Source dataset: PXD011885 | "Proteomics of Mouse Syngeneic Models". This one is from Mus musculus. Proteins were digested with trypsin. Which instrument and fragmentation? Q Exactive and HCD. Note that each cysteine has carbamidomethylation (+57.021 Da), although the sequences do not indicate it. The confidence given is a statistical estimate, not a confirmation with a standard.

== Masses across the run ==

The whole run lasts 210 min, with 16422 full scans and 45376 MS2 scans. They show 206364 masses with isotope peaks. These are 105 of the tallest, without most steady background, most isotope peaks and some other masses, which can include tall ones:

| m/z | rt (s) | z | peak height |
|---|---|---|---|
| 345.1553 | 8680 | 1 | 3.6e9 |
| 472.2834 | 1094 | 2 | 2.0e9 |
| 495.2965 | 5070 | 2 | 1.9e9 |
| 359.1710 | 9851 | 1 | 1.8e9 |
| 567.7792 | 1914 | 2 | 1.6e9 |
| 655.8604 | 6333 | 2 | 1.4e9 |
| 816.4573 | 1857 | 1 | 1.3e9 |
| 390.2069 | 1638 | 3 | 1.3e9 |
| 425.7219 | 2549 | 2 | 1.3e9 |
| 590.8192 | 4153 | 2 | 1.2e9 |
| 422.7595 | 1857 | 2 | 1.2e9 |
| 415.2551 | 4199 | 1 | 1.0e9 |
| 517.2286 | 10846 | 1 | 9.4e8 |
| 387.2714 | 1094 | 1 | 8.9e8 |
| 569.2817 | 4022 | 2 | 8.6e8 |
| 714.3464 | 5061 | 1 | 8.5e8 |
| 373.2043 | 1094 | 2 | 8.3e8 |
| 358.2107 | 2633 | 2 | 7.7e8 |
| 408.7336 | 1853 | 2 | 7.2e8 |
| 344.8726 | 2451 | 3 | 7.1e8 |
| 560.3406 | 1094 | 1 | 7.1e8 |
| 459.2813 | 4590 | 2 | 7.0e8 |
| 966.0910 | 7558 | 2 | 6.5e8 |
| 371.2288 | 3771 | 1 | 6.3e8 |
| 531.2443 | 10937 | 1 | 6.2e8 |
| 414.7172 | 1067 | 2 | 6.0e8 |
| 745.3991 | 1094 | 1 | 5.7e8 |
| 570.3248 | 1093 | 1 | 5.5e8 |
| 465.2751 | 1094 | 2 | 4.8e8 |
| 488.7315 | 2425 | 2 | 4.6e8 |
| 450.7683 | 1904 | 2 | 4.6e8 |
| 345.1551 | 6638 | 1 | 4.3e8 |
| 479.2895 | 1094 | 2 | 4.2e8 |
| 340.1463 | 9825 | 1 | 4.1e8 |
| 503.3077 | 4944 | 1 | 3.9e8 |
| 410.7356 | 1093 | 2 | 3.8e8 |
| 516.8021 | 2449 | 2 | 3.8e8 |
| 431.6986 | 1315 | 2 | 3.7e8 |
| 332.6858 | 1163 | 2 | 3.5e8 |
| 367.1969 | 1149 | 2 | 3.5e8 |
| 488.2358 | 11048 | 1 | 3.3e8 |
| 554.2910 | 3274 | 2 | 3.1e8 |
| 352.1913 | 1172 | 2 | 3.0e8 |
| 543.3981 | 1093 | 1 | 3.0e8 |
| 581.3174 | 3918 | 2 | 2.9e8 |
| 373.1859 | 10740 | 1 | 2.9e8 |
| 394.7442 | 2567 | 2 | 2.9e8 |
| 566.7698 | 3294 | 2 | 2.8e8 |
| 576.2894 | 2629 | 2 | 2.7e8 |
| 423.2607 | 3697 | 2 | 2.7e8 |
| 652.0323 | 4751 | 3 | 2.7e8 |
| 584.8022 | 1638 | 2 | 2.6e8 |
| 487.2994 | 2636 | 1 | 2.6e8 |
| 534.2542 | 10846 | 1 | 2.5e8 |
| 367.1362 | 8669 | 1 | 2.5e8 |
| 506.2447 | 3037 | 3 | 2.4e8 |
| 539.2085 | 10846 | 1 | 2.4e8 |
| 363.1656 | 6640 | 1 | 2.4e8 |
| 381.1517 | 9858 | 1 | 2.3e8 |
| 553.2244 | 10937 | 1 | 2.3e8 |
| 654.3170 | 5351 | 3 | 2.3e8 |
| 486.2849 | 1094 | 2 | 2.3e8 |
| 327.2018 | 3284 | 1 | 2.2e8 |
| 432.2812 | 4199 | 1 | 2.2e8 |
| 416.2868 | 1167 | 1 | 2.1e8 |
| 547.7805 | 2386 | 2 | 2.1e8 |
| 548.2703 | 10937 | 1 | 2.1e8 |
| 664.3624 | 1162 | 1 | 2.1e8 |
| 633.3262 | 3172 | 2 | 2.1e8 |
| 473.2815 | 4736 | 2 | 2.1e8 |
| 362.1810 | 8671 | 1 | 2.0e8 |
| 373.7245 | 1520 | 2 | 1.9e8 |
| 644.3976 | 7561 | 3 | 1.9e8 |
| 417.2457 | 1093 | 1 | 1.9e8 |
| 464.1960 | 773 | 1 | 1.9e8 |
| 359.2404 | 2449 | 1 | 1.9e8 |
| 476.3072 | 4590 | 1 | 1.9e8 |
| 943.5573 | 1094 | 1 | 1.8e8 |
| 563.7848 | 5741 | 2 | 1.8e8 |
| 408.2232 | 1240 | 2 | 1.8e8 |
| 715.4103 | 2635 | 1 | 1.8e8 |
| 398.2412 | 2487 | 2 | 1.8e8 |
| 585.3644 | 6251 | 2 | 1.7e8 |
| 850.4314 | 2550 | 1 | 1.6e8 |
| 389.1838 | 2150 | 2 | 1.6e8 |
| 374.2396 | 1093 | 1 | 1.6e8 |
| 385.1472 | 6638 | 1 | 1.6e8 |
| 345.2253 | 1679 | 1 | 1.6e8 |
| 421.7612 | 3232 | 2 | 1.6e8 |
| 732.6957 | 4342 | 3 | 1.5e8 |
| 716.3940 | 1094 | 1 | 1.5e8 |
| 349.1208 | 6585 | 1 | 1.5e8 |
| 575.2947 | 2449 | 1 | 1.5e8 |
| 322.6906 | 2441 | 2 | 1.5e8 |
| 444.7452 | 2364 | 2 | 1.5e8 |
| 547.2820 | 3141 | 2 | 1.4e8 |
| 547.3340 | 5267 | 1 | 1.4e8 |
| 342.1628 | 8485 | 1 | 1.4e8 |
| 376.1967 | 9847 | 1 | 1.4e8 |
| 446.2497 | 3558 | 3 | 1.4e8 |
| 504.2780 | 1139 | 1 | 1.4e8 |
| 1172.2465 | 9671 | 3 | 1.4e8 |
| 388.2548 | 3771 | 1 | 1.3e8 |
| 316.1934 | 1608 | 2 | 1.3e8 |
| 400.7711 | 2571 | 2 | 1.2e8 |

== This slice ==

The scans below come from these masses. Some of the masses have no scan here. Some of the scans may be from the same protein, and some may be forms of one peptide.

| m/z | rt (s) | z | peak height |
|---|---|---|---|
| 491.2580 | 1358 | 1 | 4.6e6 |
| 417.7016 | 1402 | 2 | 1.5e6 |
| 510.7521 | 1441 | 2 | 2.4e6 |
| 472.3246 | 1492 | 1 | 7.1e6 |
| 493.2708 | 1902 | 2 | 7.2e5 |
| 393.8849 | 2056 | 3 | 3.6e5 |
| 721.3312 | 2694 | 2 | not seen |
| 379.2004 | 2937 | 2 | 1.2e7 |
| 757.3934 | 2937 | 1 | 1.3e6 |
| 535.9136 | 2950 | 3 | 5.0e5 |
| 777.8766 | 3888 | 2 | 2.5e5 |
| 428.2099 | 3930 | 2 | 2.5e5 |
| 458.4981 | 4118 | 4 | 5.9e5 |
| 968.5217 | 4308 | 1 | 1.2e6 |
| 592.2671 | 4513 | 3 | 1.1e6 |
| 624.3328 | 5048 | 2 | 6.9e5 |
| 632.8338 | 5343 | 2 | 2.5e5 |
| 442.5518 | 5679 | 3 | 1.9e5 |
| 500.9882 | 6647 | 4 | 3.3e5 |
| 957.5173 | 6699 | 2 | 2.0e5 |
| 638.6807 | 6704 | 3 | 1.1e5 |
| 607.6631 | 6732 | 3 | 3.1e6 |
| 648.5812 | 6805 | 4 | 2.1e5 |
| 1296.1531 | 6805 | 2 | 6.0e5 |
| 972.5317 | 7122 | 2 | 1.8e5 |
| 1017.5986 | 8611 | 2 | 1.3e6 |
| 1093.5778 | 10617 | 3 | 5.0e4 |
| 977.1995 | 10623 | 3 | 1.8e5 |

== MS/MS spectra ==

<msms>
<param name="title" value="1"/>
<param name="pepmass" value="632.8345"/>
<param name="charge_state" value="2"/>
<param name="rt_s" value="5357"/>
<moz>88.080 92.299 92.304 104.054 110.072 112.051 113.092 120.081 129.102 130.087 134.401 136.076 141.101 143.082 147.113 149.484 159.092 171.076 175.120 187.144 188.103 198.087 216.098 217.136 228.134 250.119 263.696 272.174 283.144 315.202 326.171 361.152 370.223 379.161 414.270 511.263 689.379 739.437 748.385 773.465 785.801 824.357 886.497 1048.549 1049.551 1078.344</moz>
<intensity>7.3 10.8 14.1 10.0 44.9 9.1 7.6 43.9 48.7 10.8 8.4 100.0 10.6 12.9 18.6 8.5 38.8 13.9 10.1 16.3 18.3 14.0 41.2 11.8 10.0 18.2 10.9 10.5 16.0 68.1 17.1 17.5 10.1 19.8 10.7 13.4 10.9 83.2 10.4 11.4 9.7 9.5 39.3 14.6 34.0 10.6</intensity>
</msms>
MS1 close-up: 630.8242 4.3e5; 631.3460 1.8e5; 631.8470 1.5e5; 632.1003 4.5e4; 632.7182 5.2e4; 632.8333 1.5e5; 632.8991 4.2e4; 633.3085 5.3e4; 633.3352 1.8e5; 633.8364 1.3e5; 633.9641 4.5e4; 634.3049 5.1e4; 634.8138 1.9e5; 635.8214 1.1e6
Interpretation: NTYFPLDVPAK
Confidence: near certain
From: Protein ELYS (Ahctf1, Q8CJF7)
Labelled peaks: 147.11 = y1; 315.20 = y3; 414.27 = y4; 739.44 = y7; 370.22 = y7(2+); 886.50 = y8; 216.10 = b2; 379.16 = b3; 129.10 = y1-18; 130.09 = y1-17; 198.09 = b2-18; 361.15 = b3-18; 188.10 = a2; 326.17 = internal-PLD; 120.08 = imm F; 136.08 = imm Y

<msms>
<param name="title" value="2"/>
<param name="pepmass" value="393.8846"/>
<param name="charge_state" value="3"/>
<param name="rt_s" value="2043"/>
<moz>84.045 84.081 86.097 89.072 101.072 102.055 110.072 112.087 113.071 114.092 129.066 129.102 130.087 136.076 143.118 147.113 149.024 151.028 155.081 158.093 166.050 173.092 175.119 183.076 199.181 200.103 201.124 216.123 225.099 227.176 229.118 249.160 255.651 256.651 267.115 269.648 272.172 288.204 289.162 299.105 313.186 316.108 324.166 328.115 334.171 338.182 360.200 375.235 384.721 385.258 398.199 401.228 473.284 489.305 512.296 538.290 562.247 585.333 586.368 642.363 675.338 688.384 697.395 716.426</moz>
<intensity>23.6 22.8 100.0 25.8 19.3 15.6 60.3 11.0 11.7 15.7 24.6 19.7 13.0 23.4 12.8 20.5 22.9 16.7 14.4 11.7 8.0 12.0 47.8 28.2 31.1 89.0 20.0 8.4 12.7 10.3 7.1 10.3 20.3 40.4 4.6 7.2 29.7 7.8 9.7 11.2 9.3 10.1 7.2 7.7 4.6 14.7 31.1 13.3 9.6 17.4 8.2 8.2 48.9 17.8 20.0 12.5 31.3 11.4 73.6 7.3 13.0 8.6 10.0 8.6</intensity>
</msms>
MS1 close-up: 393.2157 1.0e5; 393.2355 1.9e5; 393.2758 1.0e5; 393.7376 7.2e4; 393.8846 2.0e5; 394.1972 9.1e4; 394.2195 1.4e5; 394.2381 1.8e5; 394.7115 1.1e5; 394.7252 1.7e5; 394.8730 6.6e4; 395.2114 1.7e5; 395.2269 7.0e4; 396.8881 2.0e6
Interpretation: RFPHEQPLR
Confidence: near certain
From: Large ribosomal subunit protein mL38 (Mrpl38, Q8K2M0)
Labelled peaks: 175.12 = y1; 288.20 = y2; 385.26 = y3; 642.36 = y5; 401.23 = b3; 538.29 = b4; 269.65 = b4(2+); 334.17 = b5(2+); 398.20 = b6(2+); 158.09 = y1-17; 84.05 = imm E-18; 86.10 = imm L/I; 101.07 = imm Q; 102.06 = imm E; 110.07 = imm H; 112.09 = imm R-17

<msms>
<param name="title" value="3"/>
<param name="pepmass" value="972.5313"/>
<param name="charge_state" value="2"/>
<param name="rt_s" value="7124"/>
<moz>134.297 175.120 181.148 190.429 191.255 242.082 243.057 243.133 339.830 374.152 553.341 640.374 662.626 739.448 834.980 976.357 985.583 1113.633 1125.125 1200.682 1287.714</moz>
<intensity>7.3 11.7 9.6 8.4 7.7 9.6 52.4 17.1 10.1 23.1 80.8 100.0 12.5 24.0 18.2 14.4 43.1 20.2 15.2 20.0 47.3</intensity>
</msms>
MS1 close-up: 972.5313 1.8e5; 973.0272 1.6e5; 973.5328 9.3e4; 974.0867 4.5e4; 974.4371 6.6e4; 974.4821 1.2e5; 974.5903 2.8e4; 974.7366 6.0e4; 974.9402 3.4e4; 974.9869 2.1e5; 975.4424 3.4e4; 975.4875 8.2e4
Interpretation: ELVSDLSSQFVVSPPALR
Confidence: very likely
Could also be: ELVSDISSQFVVSPPALR, long shot
The I/L forms fit the peaks equally well.
From: Protein ELYS (Ahctf1, Q8CJF7)
Labelled peaks under the best match: 175.12 = y1; 553.34 = y5; 640.37 = y6; 739.45 = y7; 985.58 = y9; 1113.63 = y10; 1200.68 = y11; 1287.71 = y12; 243.13 = b2

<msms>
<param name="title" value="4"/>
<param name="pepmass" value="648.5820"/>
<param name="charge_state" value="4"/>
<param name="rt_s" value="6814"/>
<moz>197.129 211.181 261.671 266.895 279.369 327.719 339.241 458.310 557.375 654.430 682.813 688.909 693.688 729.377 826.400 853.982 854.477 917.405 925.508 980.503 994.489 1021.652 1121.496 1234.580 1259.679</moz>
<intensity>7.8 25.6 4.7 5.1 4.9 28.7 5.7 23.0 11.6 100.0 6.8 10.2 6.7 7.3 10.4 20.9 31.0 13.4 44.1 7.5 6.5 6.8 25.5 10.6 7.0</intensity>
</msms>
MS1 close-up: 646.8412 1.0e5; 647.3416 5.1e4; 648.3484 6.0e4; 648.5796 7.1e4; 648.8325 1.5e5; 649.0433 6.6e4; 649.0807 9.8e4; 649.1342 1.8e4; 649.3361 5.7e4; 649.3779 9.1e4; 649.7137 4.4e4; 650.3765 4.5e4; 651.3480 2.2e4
Interpretation: TFSHELSDFGLESTTGEVPVVAIR
Confidence: very likely
From: Protein disulfide-isomerase A3 (Pdia3, P27773)
Labelled peaks: 458.31 = y4; 557.38 = y5; 654.43 = y6; 327.72 = y6(2+); 917.41 = b8; 1121.50 = b10; 1234.58 = b11; 197.13 = internal-VP

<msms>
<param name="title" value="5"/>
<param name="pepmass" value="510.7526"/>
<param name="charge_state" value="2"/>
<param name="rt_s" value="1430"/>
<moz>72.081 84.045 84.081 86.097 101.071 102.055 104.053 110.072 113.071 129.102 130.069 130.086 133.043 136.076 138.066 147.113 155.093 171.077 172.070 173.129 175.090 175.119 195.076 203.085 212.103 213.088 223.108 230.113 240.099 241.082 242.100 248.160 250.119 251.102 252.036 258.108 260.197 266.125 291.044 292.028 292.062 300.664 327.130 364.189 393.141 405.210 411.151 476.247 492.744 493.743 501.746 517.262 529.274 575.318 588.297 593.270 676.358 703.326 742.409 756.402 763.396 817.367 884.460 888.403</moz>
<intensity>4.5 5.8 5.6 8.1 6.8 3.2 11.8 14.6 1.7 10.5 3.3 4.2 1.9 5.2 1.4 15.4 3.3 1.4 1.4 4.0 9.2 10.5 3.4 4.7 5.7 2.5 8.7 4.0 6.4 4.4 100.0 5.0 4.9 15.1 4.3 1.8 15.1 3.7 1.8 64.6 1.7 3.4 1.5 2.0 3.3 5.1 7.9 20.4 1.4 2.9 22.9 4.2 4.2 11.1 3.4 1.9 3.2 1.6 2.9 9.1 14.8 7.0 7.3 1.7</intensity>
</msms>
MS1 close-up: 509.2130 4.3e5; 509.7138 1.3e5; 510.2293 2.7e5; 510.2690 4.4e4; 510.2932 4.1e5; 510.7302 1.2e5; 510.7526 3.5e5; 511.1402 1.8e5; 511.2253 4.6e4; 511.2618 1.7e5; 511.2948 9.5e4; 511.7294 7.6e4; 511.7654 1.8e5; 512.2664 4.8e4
Interpretation: QESTVATER
Confidence: near certain
From: Pinin (Pnn, O35691)
Labelled peaks: 175.12 = y1; 405.21 = y3; 476.25 = y4; 575.32 = y5; 676.36 = y6; 763.40 = y7; 258.11 = b2; 240.10 = b2-18; 241.08 = b2-17; 327.13 = b3-18; 101.07 = a1; 230.11 = a2; 501.75 = parent-18(2+); 72.08 = imm V; 84.05 = imm E-18; 102.06 = imm E
Probable second peptide in the scan: MANDAGPDTK, 2+, precursor 510.23. Ions: 147.11 = y1; 203.09 = b2; 248.16 = y2; 517.26 = y5; 588.30 = y6; 703.33 = y7; 817.37 = y8; 888.40 = y9

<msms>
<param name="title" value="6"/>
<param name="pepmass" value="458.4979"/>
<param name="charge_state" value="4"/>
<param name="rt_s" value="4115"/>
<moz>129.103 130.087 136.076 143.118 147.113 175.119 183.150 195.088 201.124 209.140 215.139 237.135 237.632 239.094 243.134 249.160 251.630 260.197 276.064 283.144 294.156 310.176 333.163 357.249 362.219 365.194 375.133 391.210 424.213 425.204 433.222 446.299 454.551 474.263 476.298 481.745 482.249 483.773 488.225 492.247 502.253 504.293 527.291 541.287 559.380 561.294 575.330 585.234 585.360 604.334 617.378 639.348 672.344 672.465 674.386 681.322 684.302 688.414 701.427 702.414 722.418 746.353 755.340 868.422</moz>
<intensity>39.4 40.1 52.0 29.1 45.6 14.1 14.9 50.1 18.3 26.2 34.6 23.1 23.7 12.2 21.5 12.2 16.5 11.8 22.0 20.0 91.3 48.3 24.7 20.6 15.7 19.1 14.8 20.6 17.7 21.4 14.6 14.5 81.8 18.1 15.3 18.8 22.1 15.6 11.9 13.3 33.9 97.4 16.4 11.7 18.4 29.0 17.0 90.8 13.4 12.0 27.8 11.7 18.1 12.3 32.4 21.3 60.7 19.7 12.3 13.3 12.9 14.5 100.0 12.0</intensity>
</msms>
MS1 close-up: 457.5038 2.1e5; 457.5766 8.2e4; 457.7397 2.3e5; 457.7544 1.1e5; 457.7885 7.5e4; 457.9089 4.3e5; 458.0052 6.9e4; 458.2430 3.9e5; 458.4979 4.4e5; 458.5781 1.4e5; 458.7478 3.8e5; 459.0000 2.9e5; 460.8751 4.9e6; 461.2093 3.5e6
Interpretation: HVAGHYISPFHDIPLK
Confidence: near certain
From: Inorganic pyrophosphatase 2, mitochondrial (Ppa2, Q91VM9)
Labelled peaks: 147.11 = y1; 260.20 = y2; 357.25 = y3; 585.36 = y5; 722.42 = y6; 483.77 = y8(2+); 527.29 = y9(2+); 237.14 = b2; 365.19 = b4; 502.25 = b5; 251.63 = b5(2+); 333.16 = b6(2+); 433.22 = b8(2+); 481.75 = b9(2+); 681.32 = b12(2+); 454.55 = b12(3+); 492.25 = b13(3+); 129.10 = y1-18; 130.09 = y1-17; 424.21 = b8-18(2+); 209.14 = a2; 136.08 = imm Y; 482.25 = b9(2+) M+1
Probable second peptide in the scan: GHVPLIAVCDYK, 3+, precursor 457.91. Ions: 195.09 = b2; 294.16 = b3; 310.18 = y2; 391.21 = b4; 425.20 = y3; 504.29 = b5; 585.23 = y4; 617.38 = b6; 684.30 = y5; 688.41 = b7; 755.34 = y6; 868.42 = y7

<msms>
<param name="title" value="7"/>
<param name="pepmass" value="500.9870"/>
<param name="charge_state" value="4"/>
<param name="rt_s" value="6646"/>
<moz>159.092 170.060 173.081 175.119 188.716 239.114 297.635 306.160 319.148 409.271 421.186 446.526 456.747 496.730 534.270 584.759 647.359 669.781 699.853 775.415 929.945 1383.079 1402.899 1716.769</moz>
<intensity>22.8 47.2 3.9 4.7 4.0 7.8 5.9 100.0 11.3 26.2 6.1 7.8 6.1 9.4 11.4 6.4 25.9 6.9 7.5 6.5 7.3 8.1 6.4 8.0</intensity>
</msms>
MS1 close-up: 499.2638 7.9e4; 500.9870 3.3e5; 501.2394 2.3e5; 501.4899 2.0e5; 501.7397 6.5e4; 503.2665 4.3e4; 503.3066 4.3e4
Interpretation: WDDSVTHTFHQLLDMR
Confidence: near certain
From: Large ribosomal subunit protein mL38 (Mrpl38, Q8K2M0)
Labelled peaks: 175.12 = y1; 306.16 = y2; 421.19 = y3; 534.27 = y4; 647.36 = y5; 775.42 = y6; 699.85 = y11(2+); 496.73 = parent-17(4+); 239.11 = internal-TH; 159.09 = imm W

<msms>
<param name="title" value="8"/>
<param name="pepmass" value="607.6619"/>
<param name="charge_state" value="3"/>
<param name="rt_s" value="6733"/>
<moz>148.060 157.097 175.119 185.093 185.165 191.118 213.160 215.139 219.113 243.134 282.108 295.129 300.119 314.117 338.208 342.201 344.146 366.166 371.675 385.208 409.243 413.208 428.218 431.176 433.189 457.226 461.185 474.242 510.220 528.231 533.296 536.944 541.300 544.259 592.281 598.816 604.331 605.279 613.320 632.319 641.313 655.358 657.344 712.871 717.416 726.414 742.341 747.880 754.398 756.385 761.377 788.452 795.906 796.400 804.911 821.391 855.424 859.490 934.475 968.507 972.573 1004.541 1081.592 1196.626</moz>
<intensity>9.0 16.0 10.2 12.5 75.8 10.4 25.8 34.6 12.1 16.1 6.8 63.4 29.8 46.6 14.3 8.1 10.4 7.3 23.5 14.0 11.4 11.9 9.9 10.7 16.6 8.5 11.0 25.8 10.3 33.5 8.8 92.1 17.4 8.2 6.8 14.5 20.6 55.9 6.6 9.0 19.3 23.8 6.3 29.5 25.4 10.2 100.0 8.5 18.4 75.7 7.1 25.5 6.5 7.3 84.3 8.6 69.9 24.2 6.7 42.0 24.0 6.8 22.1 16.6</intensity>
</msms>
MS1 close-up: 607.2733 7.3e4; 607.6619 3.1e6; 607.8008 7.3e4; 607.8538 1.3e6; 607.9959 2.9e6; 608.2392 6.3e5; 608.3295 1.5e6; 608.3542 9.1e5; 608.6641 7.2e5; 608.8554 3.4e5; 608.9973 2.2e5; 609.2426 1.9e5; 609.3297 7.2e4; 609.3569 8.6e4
Interpretation: VLPSDLDLLLHMNNAR
Confidence: near certain
From: Protein THEM6 (Them6, Q80ZW2)
Labelled peaks: 175.12 = y1; 474.24 = y4; 605.28 = y5; 742.34 = y6; 371.68 = y6(2+); 855.42 = y7; 428.22 = y7(2+); 968.51 = y8; 1081.59 = y9; 541.30 = y9(2+); 1196.63 = y10; 598.82 = y10(2+); 655.36 = y11(2+); 712.87 = y12(2+); 756.39 = y13(2+); 804.91 = y14(2+); 536.94 = y14(3+); 213.16 = b2; 747.88 = y13-17(2+); 795.91 = y14-18(2+); 796.40 = y14-17(2+); 185.17 = a2; 157.10 = internal-PS-28; 185.09 = internal-PS; 282.11 = internal-PSD-18; 300.12 = internal-PSD; 342.20 = internal-LDL; 344.15 = internal-DLD; 431.18 = internal-SDLD; 457.23 = internal-DLDL; 528.23 = internal-PSDLD; 641.31 = internal-PSDLDL

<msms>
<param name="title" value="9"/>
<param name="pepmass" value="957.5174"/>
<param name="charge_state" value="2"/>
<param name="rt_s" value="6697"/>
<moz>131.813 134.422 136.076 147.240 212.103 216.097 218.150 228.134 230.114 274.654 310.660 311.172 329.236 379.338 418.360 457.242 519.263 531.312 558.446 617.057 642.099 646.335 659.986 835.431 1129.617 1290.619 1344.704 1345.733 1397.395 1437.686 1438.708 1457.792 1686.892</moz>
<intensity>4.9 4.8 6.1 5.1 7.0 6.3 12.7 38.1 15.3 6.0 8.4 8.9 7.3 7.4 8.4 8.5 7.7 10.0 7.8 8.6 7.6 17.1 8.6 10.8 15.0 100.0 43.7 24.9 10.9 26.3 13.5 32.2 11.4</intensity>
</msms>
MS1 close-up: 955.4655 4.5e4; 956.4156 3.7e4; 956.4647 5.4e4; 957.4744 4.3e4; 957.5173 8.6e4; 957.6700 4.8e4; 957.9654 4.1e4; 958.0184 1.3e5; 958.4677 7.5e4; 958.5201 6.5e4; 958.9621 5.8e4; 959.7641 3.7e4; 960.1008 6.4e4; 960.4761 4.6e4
Interpretation: VQTQLNTEQLIDDVVAK
Confidence: very likely
From: UAP56-interacting factor (Fyttd1, Q91Z49)
Labelled peaks: 218.15 = y2; 531.31 = y5; 646.34 = y6; 1129.62 = y10; 1344.70 = y12; 1457.79 = y13; 1686.89 = y15; 228.13 = b2; 457.24 = b4; 835.43 = y15-17(2+); 311.17 = b3-18; 212.10 = internal-QT-18; 216.10 = internal-NT; 230.11 = internal-QT

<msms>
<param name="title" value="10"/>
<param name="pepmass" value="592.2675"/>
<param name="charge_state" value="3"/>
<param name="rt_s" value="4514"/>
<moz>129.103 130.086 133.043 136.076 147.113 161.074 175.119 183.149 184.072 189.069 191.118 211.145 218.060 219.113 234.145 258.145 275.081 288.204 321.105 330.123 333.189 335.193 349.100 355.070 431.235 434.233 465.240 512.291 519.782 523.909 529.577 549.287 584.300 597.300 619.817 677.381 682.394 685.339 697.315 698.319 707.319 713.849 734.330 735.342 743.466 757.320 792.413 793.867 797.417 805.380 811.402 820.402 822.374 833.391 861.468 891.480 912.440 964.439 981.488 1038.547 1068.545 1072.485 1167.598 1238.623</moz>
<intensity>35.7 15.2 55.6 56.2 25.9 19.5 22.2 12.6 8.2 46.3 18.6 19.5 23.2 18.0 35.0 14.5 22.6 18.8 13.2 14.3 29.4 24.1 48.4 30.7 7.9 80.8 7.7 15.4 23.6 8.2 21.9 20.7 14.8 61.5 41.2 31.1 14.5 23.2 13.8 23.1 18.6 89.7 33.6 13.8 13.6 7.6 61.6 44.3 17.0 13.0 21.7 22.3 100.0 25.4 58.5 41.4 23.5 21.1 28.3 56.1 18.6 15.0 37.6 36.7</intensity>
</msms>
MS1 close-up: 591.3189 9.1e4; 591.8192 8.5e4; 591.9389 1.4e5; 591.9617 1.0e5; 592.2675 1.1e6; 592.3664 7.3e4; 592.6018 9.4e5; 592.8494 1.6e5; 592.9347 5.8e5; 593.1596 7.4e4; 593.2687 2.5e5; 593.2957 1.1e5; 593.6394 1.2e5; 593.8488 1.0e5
Interpretation: MGCGMAEFVDKDVTSK
Confidence: near certain
From: Squalene synthase (Fdft1, P53798)
Labelled peaks: 147.11 = y1; 234.15 = y2; 335.19 = y3; 549.29 = y5; 677.38 = y6; 792.41 = y7; 891.48 = y8; 1038.55 = y9; 519.78 = y9(2+); 1167.60 = y10; 584.30 = y10(2+); 1238.62 = y11; 619.82 = y11(2+); 685.34 = y12(2+); 713.85 = y13(2+); 793.87 = y14(2+); 529.58 = y14(3+); 822.37 = y15(2+); 189.07 = b2; 349.10 = b3; 129.10 = y1-18; 130.09 = y1-17; 161.07 = a2; 321.11 = a3; 218.06 = internal-GC; 275.08 = internal-GCG; 133.04 = imm C(cam)

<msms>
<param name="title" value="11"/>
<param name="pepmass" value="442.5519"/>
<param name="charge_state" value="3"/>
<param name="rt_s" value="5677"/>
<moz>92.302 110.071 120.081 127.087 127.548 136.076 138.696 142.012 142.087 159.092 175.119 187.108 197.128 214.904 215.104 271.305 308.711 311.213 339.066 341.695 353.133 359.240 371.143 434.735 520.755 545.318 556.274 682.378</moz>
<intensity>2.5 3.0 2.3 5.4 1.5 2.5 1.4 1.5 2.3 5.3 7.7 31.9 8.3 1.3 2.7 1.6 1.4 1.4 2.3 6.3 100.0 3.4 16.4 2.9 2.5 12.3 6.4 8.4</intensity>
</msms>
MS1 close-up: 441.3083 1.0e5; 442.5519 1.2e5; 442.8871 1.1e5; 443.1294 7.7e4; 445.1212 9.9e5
Interpretation: DVAGDWHWALR
Confidence: near certain
From: Protein spinster homolog 1 (Spns1, Q8R0G7)
Labelled peaks: 175.12 = y1; 359.24 = y3; 545.32 = y4; 682.38 = y5; 341.70 = y5(2+); 434.74 = y6(2+); 520.76 = y8(2+); 556.27 = y9(2+); 215.10 = b2; 187.11 = a2; 110.07 = imm H; 159.09 = imm W

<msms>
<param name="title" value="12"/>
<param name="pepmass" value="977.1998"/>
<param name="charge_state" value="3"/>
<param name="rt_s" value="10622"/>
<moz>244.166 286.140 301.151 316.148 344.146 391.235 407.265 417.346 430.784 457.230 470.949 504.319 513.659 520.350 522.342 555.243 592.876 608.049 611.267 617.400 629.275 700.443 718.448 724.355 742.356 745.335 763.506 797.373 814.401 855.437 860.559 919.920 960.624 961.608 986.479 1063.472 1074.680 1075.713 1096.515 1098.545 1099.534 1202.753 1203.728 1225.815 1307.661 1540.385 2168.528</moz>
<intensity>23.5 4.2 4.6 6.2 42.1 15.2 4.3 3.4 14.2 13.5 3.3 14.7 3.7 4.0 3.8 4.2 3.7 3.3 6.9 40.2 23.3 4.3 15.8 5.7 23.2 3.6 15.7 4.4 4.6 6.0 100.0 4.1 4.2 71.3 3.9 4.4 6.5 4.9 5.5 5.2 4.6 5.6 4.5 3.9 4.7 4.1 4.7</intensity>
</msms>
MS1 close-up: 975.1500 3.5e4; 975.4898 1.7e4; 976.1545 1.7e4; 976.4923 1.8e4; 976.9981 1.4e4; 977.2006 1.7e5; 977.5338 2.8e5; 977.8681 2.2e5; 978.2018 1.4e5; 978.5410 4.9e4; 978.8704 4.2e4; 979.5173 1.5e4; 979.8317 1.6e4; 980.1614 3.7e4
Interpretation: DDLLGDILQDLNTETAQITPPPVLIPK
Confidence: very likely
From: DNA polymerase alpha catalytic subunit (Pola1, P33609)
Labelled peaks: 244.17 = y2; 763.51 = y7; 860.56 = y8; 430.78 = y8(2+); 961.61 = y9; 1074.68 = y10; 1202.75 = y11; 344.15 = b3; 457.23 = b4; 629.28 = b6; 742.36 = b7; 855.44 = b8; 1098.55 = b10; 592.88 = y11-18(2+); 611.27 = b6-18; 724.36 = b7-18; 1307.66 = b12-18; 316.15 = a3; 286.14 = internal-LGD; 301.15 = internal-TAQ; 391.24 = internal-PPPV; 407.27 = internal-PPVL; 504.32 = internal-PPPVL; 520.35 = internal-PPVLI; 617.40 = internal-PPPVLI

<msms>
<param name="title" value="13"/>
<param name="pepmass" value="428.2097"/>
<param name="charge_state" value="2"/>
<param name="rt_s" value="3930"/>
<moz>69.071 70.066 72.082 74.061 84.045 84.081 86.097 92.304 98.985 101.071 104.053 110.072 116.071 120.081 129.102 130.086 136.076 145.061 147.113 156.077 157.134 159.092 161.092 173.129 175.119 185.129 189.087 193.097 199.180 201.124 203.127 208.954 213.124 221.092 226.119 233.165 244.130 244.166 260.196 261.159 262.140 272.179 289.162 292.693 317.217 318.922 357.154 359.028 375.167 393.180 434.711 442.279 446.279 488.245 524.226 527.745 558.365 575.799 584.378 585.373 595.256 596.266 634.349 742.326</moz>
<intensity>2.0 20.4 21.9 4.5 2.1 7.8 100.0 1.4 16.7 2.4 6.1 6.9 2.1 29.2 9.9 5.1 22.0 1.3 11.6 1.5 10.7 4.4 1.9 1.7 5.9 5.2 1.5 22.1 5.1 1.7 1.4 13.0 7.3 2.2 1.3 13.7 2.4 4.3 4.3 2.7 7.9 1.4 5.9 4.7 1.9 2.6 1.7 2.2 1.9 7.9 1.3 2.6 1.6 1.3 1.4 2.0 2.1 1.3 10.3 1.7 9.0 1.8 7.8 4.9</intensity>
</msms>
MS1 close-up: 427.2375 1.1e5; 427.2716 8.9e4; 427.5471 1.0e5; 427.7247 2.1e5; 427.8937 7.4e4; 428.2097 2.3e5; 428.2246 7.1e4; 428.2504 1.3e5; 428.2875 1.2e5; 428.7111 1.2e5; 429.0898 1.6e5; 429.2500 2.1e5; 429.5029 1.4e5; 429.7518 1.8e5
Interpretation: IFAMMDK
Confidence: near certain
From: Neuronal calcium sensor 1 (Ncs1, Q8BNY6)
Labelled peaks: 147.11 = y1; 262.14 = y2; 393.18 = y3; 524.23 = y4; 595.26 = y5; 742.33 = y6; 261.16 = b2; 129.10 = y1-18; 130.09 = y1-17; 244.13 = y2-18; 375.17 = y3-18; 233.17 = a2; 84.08 = imm K-17; 86.10 = imm L/I; 104.05 = imm M; 120.08 = imm F

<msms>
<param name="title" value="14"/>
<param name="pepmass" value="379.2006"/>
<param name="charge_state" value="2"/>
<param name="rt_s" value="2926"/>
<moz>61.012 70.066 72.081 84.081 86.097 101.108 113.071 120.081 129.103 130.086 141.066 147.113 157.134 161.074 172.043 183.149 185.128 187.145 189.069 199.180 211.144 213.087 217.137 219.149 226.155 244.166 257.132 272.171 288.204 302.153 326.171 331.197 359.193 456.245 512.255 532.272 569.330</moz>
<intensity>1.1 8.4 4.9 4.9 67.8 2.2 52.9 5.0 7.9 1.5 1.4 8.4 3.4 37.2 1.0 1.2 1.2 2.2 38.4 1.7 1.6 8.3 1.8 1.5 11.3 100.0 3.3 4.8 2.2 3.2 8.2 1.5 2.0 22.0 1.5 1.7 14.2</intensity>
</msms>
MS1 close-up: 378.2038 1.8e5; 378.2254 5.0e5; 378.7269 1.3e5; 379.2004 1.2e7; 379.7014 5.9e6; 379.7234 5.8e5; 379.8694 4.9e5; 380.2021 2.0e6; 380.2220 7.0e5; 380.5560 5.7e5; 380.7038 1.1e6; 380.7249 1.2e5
Interpretation: GMLPDPK
Confidence: near certain
From: ADP/ATP translocase 2 (Slc25a5, P51881) (or a close relative)
Labelled peaks: 147.11 = y1; 244.17 = y2; 359.19 = y3; 456.25 = y4; 569.33 = y5; 189.07 = b2; 302.15 = b3; 129.10 = y1-18; 130.09 = y1-17; 226.16 = y2-18; 161.07 = a2; 183.15 = internal-LP-28; 211.14 = internal-LP; 213.09 = internal-PD; 326.17 = internal-LPD; 70.07 = imm P; 84.08 = imm K-17; 86.10 = imm L/I; 101.11 = imm K

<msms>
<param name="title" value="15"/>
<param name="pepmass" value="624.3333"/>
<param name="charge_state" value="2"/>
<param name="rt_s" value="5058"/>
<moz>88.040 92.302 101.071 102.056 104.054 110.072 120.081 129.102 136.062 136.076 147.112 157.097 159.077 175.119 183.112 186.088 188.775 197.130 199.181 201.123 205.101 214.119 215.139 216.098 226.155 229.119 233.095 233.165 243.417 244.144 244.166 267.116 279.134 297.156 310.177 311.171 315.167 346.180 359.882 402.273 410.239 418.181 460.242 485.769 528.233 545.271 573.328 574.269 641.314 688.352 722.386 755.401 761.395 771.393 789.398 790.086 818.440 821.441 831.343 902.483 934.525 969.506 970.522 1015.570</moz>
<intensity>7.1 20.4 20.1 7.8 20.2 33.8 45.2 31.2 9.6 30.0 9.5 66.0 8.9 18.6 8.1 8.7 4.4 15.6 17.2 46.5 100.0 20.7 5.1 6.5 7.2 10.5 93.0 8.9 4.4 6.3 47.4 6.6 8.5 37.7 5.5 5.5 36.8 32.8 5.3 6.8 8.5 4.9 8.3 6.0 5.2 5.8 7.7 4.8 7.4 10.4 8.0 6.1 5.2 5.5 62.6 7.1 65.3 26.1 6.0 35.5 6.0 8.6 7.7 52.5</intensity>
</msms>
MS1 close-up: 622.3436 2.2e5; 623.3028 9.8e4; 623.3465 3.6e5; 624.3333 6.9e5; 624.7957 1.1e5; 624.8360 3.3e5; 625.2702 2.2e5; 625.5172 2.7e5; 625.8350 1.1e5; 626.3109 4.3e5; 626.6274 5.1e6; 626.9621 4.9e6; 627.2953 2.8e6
Interpretation: TMLLTDISEPK
Confidence: near certain
From: Protein ELYS (Ahctf1, Q8CJF7)
Labelled peaks: 147.11 = y1; 244.17 = y2; 460.24 = y4; 573.33 = y5; 688.35 = y6; 789.40 = y7; 902.48 = y8; 1015.57 = y9; 233.10 = b2; 346.18 = b3; 129.10 = y1-18; 226.16 = y2-18; 771.39 = y7-18; 205.10 = a2; 88.04 = imm D; 102.06 = imm E; 104.05 = imm M

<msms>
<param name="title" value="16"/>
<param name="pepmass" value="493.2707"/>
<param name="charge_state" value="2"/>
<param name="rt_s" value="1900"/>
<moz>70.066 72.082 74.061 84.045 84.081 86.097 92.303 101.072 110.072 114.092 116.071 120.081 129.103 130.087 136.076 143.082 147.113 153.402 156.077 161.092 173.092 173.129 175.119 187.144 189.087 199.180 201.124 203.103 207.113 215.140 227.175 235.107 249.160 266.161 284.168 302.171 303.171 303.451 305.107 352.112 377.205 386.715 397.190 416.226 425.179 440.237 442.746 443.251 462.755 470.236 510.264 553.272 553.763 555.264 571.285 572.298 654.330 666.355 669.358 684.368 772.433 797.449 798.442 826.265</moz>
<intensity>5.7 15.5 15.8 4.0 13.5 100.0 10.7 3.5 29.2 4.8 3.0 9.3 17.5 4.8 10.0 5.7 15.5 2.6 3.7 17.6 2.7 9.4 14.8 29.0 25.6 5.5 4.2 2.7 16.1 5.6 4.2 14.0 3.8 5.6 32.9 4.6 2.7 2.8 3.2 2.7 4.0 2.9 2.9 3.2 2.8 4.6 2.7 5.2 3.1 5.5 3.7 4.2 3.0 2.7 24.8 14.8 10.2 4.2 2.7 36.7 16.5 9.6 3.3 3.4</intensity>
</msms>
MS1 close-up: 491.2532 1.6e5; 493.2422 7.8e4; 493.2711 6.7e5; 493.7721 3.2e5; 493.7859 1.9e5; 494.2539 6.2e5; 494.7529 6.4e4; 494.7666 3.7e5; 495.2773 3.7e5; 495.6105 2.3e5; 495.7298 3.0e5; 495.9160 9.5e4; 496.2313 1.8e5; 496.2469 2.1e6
Interpretation: TSILTADHK
Confidence: near certain
From: Protein ELYS (Ahctf1, Q8CJF7)
Labelled peaks: 147.11 = y1; 470.24 = y4; 571.29 = y5; 684.37 = y6; 797.45 = y7; 442.75 = y8(2+); 189.09 = b2; 302.17 = b3; 129.10 = y1-18; 130.09 = y1-17; 266.16 = y2-18; 553.27 = y5-18; 666.36 = y6-18; 74.06 = a1; 161.09 = a2; 173.09 = internal-TA; 173.13 = internal-SI-28; 187.14 = internal-LT-28; 199.18 = internal-IL-28; 201.12 = internal-SI; 215.14 = internal-LT; 227.18 = internal-IL; 425.18 = internal-TADH; 84.08 = imm K-17; 86.10 = imm L/I; 110.07 = imm H

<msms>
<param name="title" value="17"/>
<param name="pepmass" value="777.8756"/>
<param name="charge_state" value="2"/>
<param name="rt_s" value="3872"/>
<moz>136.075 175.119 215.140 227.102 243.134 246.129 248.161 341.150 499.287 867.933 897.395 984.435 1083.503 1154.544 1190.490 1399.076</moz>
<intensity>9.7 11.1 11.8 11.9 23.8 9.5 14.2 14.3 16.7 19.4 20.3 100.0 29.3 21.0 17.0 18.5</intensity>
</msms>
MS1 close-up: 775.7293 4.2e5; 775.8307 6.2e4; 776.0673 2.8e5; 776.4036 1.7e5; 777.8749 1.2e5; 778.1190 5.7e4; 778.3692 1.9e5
Interpretation: LEASAVSDSGSFAASR
Confidence: very likely
From: DNA polymerase alpha catalytic subunit (Pola1, P33609)
Labelled peaks: 175.12 = y1; 897.40 = y9; 984.44 = y10; 1083.50 = y11; 1154.54 = y12; 243.13 = b2; 215.14 = a2

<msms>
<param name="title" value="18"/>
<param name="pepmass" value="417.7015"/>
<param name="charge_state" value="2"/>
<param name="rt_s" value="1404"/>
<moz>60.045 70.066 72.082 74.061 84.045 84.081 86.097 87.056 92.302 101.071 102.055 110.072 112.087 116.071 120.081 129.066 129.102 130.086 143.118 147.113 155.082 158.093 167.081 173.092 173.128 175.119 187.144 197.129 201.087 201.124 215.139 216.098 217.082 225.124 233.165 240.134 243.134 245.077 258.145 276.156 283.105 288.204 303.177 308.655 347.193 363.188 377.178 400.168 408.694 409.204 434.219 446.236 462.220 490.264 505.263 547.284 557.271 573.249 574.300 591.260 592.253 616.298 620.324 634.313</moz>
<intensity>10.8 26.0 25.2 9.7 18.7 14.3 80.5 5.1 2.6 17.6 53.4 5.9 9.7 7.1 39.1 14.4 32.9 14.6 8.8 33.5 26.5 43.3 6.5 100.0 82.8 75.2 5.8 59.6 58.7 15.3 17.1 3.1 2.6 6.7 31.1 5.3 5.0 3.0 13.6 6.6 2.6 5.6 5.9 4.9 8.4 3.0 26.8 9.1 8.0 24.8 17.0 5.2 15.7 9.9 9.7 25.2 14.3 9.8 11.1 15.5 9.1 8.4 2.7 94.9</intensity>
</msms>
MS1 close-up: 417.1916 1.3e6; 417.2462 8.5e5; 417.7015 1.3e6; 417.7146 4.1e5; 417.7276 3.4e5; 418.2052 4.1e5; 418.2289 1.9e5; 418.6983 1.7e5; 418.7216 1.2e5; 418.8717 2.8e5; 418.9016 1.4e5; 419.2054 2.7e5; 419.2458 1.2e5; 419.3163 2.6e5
Interpretation: AESGLSDR
Confidence: very likely
Could also be: EIEDAEK with an M+1 precursor, long shot
The evidence is split between these peptides.
From: Protein THEM6 (Them6, Q80ZW2)
Labelled peaks under the best match: 175.12 = y1; 377.18 = y3; 490.26 = y4; 547.28 = y5; 634.31 = y6; 201.09 = b2; 158.09 = y1-17; 308.66 = y6-18(2+); 173.09 = a2; 408.69 = parent-18(2+); 240.13 = internal-SGL-18; 258.15 = internal-SGL; 60.05 = imm S; 84.05 = imm E-18; 86.10 = imm L/I; 102.06 = imm E; 112.09 = imm R-17

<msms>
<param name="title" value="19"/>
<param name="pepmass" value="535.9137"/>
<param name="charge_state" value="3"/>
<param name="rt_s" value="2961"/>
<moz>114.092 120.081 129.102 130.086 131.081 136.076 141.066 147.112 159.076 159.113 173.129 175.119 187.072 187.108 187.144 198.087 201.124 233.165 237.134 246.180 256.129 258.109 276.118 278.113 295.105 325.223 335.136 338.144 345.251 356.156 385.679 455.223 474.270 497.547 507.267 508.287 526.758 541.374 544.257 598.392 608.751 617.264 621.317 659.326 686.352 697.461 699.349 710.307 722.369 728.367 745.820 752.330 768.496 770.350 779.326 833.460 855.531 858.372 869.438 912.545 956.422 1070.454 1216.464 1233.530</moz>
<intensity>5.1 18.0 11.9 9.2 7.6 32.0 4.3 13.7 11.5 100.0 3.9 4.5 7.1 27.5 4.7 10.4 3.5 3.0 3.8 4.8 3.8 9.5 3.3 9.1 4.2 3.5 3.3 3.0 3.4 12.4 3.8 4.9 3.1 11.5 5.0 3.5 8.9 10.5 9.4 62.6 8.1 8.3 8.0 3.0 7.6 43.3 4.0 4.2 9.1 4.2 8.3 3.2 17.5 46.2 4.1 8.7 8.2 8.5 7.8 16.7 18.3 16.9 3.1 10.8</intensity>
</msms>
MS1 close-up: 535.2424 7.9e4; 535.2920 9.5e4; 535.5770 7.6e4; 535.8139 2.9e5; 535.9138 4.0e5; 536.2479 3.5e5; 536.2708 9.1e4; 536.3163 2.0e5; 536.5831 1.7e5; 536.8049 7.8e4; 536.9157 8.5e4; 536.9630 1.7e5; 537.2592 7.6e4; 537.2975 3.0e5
Interpretation: SVSVYNGEPEHMEK
Confidence: near certain
From: Delta(14)-sterol reductase LBR (Lbr, Q3U9G9)
Labelled peaks: 147.11 = y1; 544.26 = y4; 770.35 = y6; 385.68 = y6(2+); 956.42 = y8; 1070.45 = y9; 1233.53 = y10; 617.26 = y10(2+); 710.31 = y12(2+); 187.11 = b2; 129.10 = y1-18; 130.09 = y1-17; 752.33 = y6-18; 608.75 = y10-17(2+); 256.13 = b3-18; 159.11 = a2; 159.08 = internal-GE-28; 187.07 = internal-GE; 278.11 = internal-YN; 335.14 = internal-YNG; 136.08 = imm Y

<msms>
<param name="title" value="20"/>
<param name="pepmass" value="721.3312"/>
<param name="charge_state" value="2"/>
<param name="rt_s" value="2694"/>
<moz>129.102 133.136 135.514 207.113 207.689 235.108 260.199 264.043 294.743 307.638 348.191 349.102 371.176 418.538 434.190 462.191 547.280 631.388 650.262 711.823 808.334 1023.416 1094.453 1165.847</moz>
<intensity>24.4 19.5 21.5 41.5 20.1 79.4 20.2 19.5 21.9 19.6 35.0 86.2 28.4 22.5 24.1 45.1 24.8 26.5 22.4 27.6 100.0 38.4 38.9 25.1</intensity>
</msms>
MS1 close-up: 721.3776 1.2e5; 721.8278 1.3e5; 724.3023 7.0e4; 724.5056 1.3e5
Interpretation: SFIASQGTGNSCGR
Confidence: very likely
From: TRIO and F-actin binding protein (Triobp, A0A2U3TZ82)
Labelled peaks: 650.26 = y6; 808.33 = y8; 1023.42 = y10; 1094.45 = y11; 235.11 = b2; 348.19 = b3; 207.11 = a2

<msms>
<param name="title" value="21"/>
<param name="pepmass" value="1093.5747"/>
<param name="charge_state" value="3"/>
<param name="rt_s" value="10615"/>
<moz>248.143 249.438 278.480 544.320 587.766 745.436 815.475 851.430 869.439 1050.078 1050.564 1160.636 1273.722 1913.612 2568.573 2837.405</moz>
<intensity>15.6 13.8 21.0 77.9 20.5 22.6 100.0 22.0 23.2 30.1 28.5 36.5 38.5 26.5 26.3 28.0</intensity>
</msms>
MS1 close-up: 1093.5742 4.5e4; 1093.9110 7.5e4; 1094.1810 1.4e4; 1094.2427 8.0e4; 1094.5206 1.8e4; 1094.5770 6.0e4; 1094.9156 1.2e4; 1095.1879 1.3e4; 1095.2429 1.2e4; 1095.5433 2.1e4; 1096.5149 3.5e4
Interpretation: IEEAQLANPDVPLGPAENFLMTLASIGGLAAR
Confidence: toss-up
From: FH1/FH2 domain-containing protein 1 (Fhod1, Q6P9Q4), if the peptide is right
Labelled peaks: 544.32 = y6; 815.48 = y9; 1160.64 = y12; 1273.72 = y13; 1050.08 = y21(2+); 869.44 = b8; 851.43 = b8-18

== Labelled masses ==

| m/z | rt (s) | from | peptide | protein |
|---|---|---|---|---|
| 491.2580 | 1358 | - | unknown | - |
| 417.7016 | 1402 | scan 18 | AESGLSDR | Them6 |
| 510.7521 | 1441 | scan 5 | QESTVATER | Pnn |
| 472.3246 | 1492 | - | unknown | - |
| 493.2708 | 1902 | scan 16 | TSILTADHK | Ahctf1 |
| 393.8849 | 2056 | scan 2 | RFPHEQPLR | Mrpl38 |
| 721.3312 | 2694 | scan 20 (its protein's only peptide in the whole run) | SFIASQGTGNSCGR | Triobp (rests on one peptide) |
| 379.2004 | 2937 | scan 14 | GMLPDPK | Slc25a5 (or a close relative) |
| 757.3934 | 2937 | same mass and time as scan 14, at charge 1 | GMLPDPK | Slc25a5 (or a close relative) |
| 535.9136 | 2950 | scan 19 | SVSVYNGEPEHMEK | Lbr |
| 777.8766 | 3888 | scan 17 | LEASAVSDSGSFAASR | Pola1 |
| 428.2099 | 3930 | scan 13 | IFAMMDK | Ncs1 |
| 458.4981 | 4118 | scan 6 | HVAGHYISPFHDIPLK | Ppa2 |
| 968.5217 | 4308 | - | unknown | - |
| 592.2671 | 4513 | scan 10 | MGCGMAEFVDKDVTSK | Fdft1 |
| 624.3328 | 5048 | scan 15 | TMLLTDISEPK | Ahctf1 |
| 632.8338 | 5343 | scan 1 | NTYFPLDVPAK | Ahctf1 |
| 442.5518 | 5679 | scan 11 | DVAGDWHWALR | Spns1 |
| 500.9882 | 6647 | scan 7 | WDDSVTHTFHQLLDMR | Mrpl38 |
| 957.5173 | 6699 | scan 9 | VQTQLNTEQLIDDVVAK | Fyttd1 |
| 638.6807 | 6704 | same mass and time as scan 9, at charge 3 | VQTQLNTEQLIDDVVAK | Fyttd1 |
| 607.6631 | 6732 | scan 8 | VLPSDLDLLLHMNNAR | Them6 |
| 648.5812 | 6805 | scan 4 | TFSHELSDFGLESTTGEVPVVAIR | Pdia3 |
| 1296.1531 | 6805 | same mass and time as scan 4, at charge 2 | TFSHELSDFGLESTTGEVPVVAIR | Pdia3 |
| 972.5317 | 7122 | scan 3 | ELVSDLSSQFVVSPPALR | Ahctf1 |
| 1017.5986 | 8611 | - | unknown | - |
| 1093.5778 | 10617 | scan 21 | IEEAQLANPDVPLGPAENFLMTLASIGGLAAR (uncertain) | Fhod1, if the peptide is right |
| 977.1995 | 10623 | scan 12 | DDLLGDILQDLNTETAQITPPPVLIPK | Pola1 |

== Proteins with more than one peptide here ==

- Scans 1, 3, 15 and 16: 4 peptides of Protein ELYS (Ahctf1, Q8CJF7). These scans cover residues 1281-1291, 1443-1451, 2080-2090 and 2120-2137 of its 2243 residues.
- Scans 2 and 7: 2 peptides of Large ribosomal subunit protein mL38 (Mrpl38, Q8K2M0). These scans cover residues 323-338 and 356-364 of its 380 residues.
- Scans 8 and 18: 2 peptides of Protein THEM6 (Them6, Q80ZW2). These scans cover residues 54-69 and 197-204 of its 207 residues.
- Scans 12 and 17: 2 peptides of DNA polymerase alpha catalytic subunit (Pola1, P33609). These scans cover residues 11-26 and 162-188 of its 1465 residues.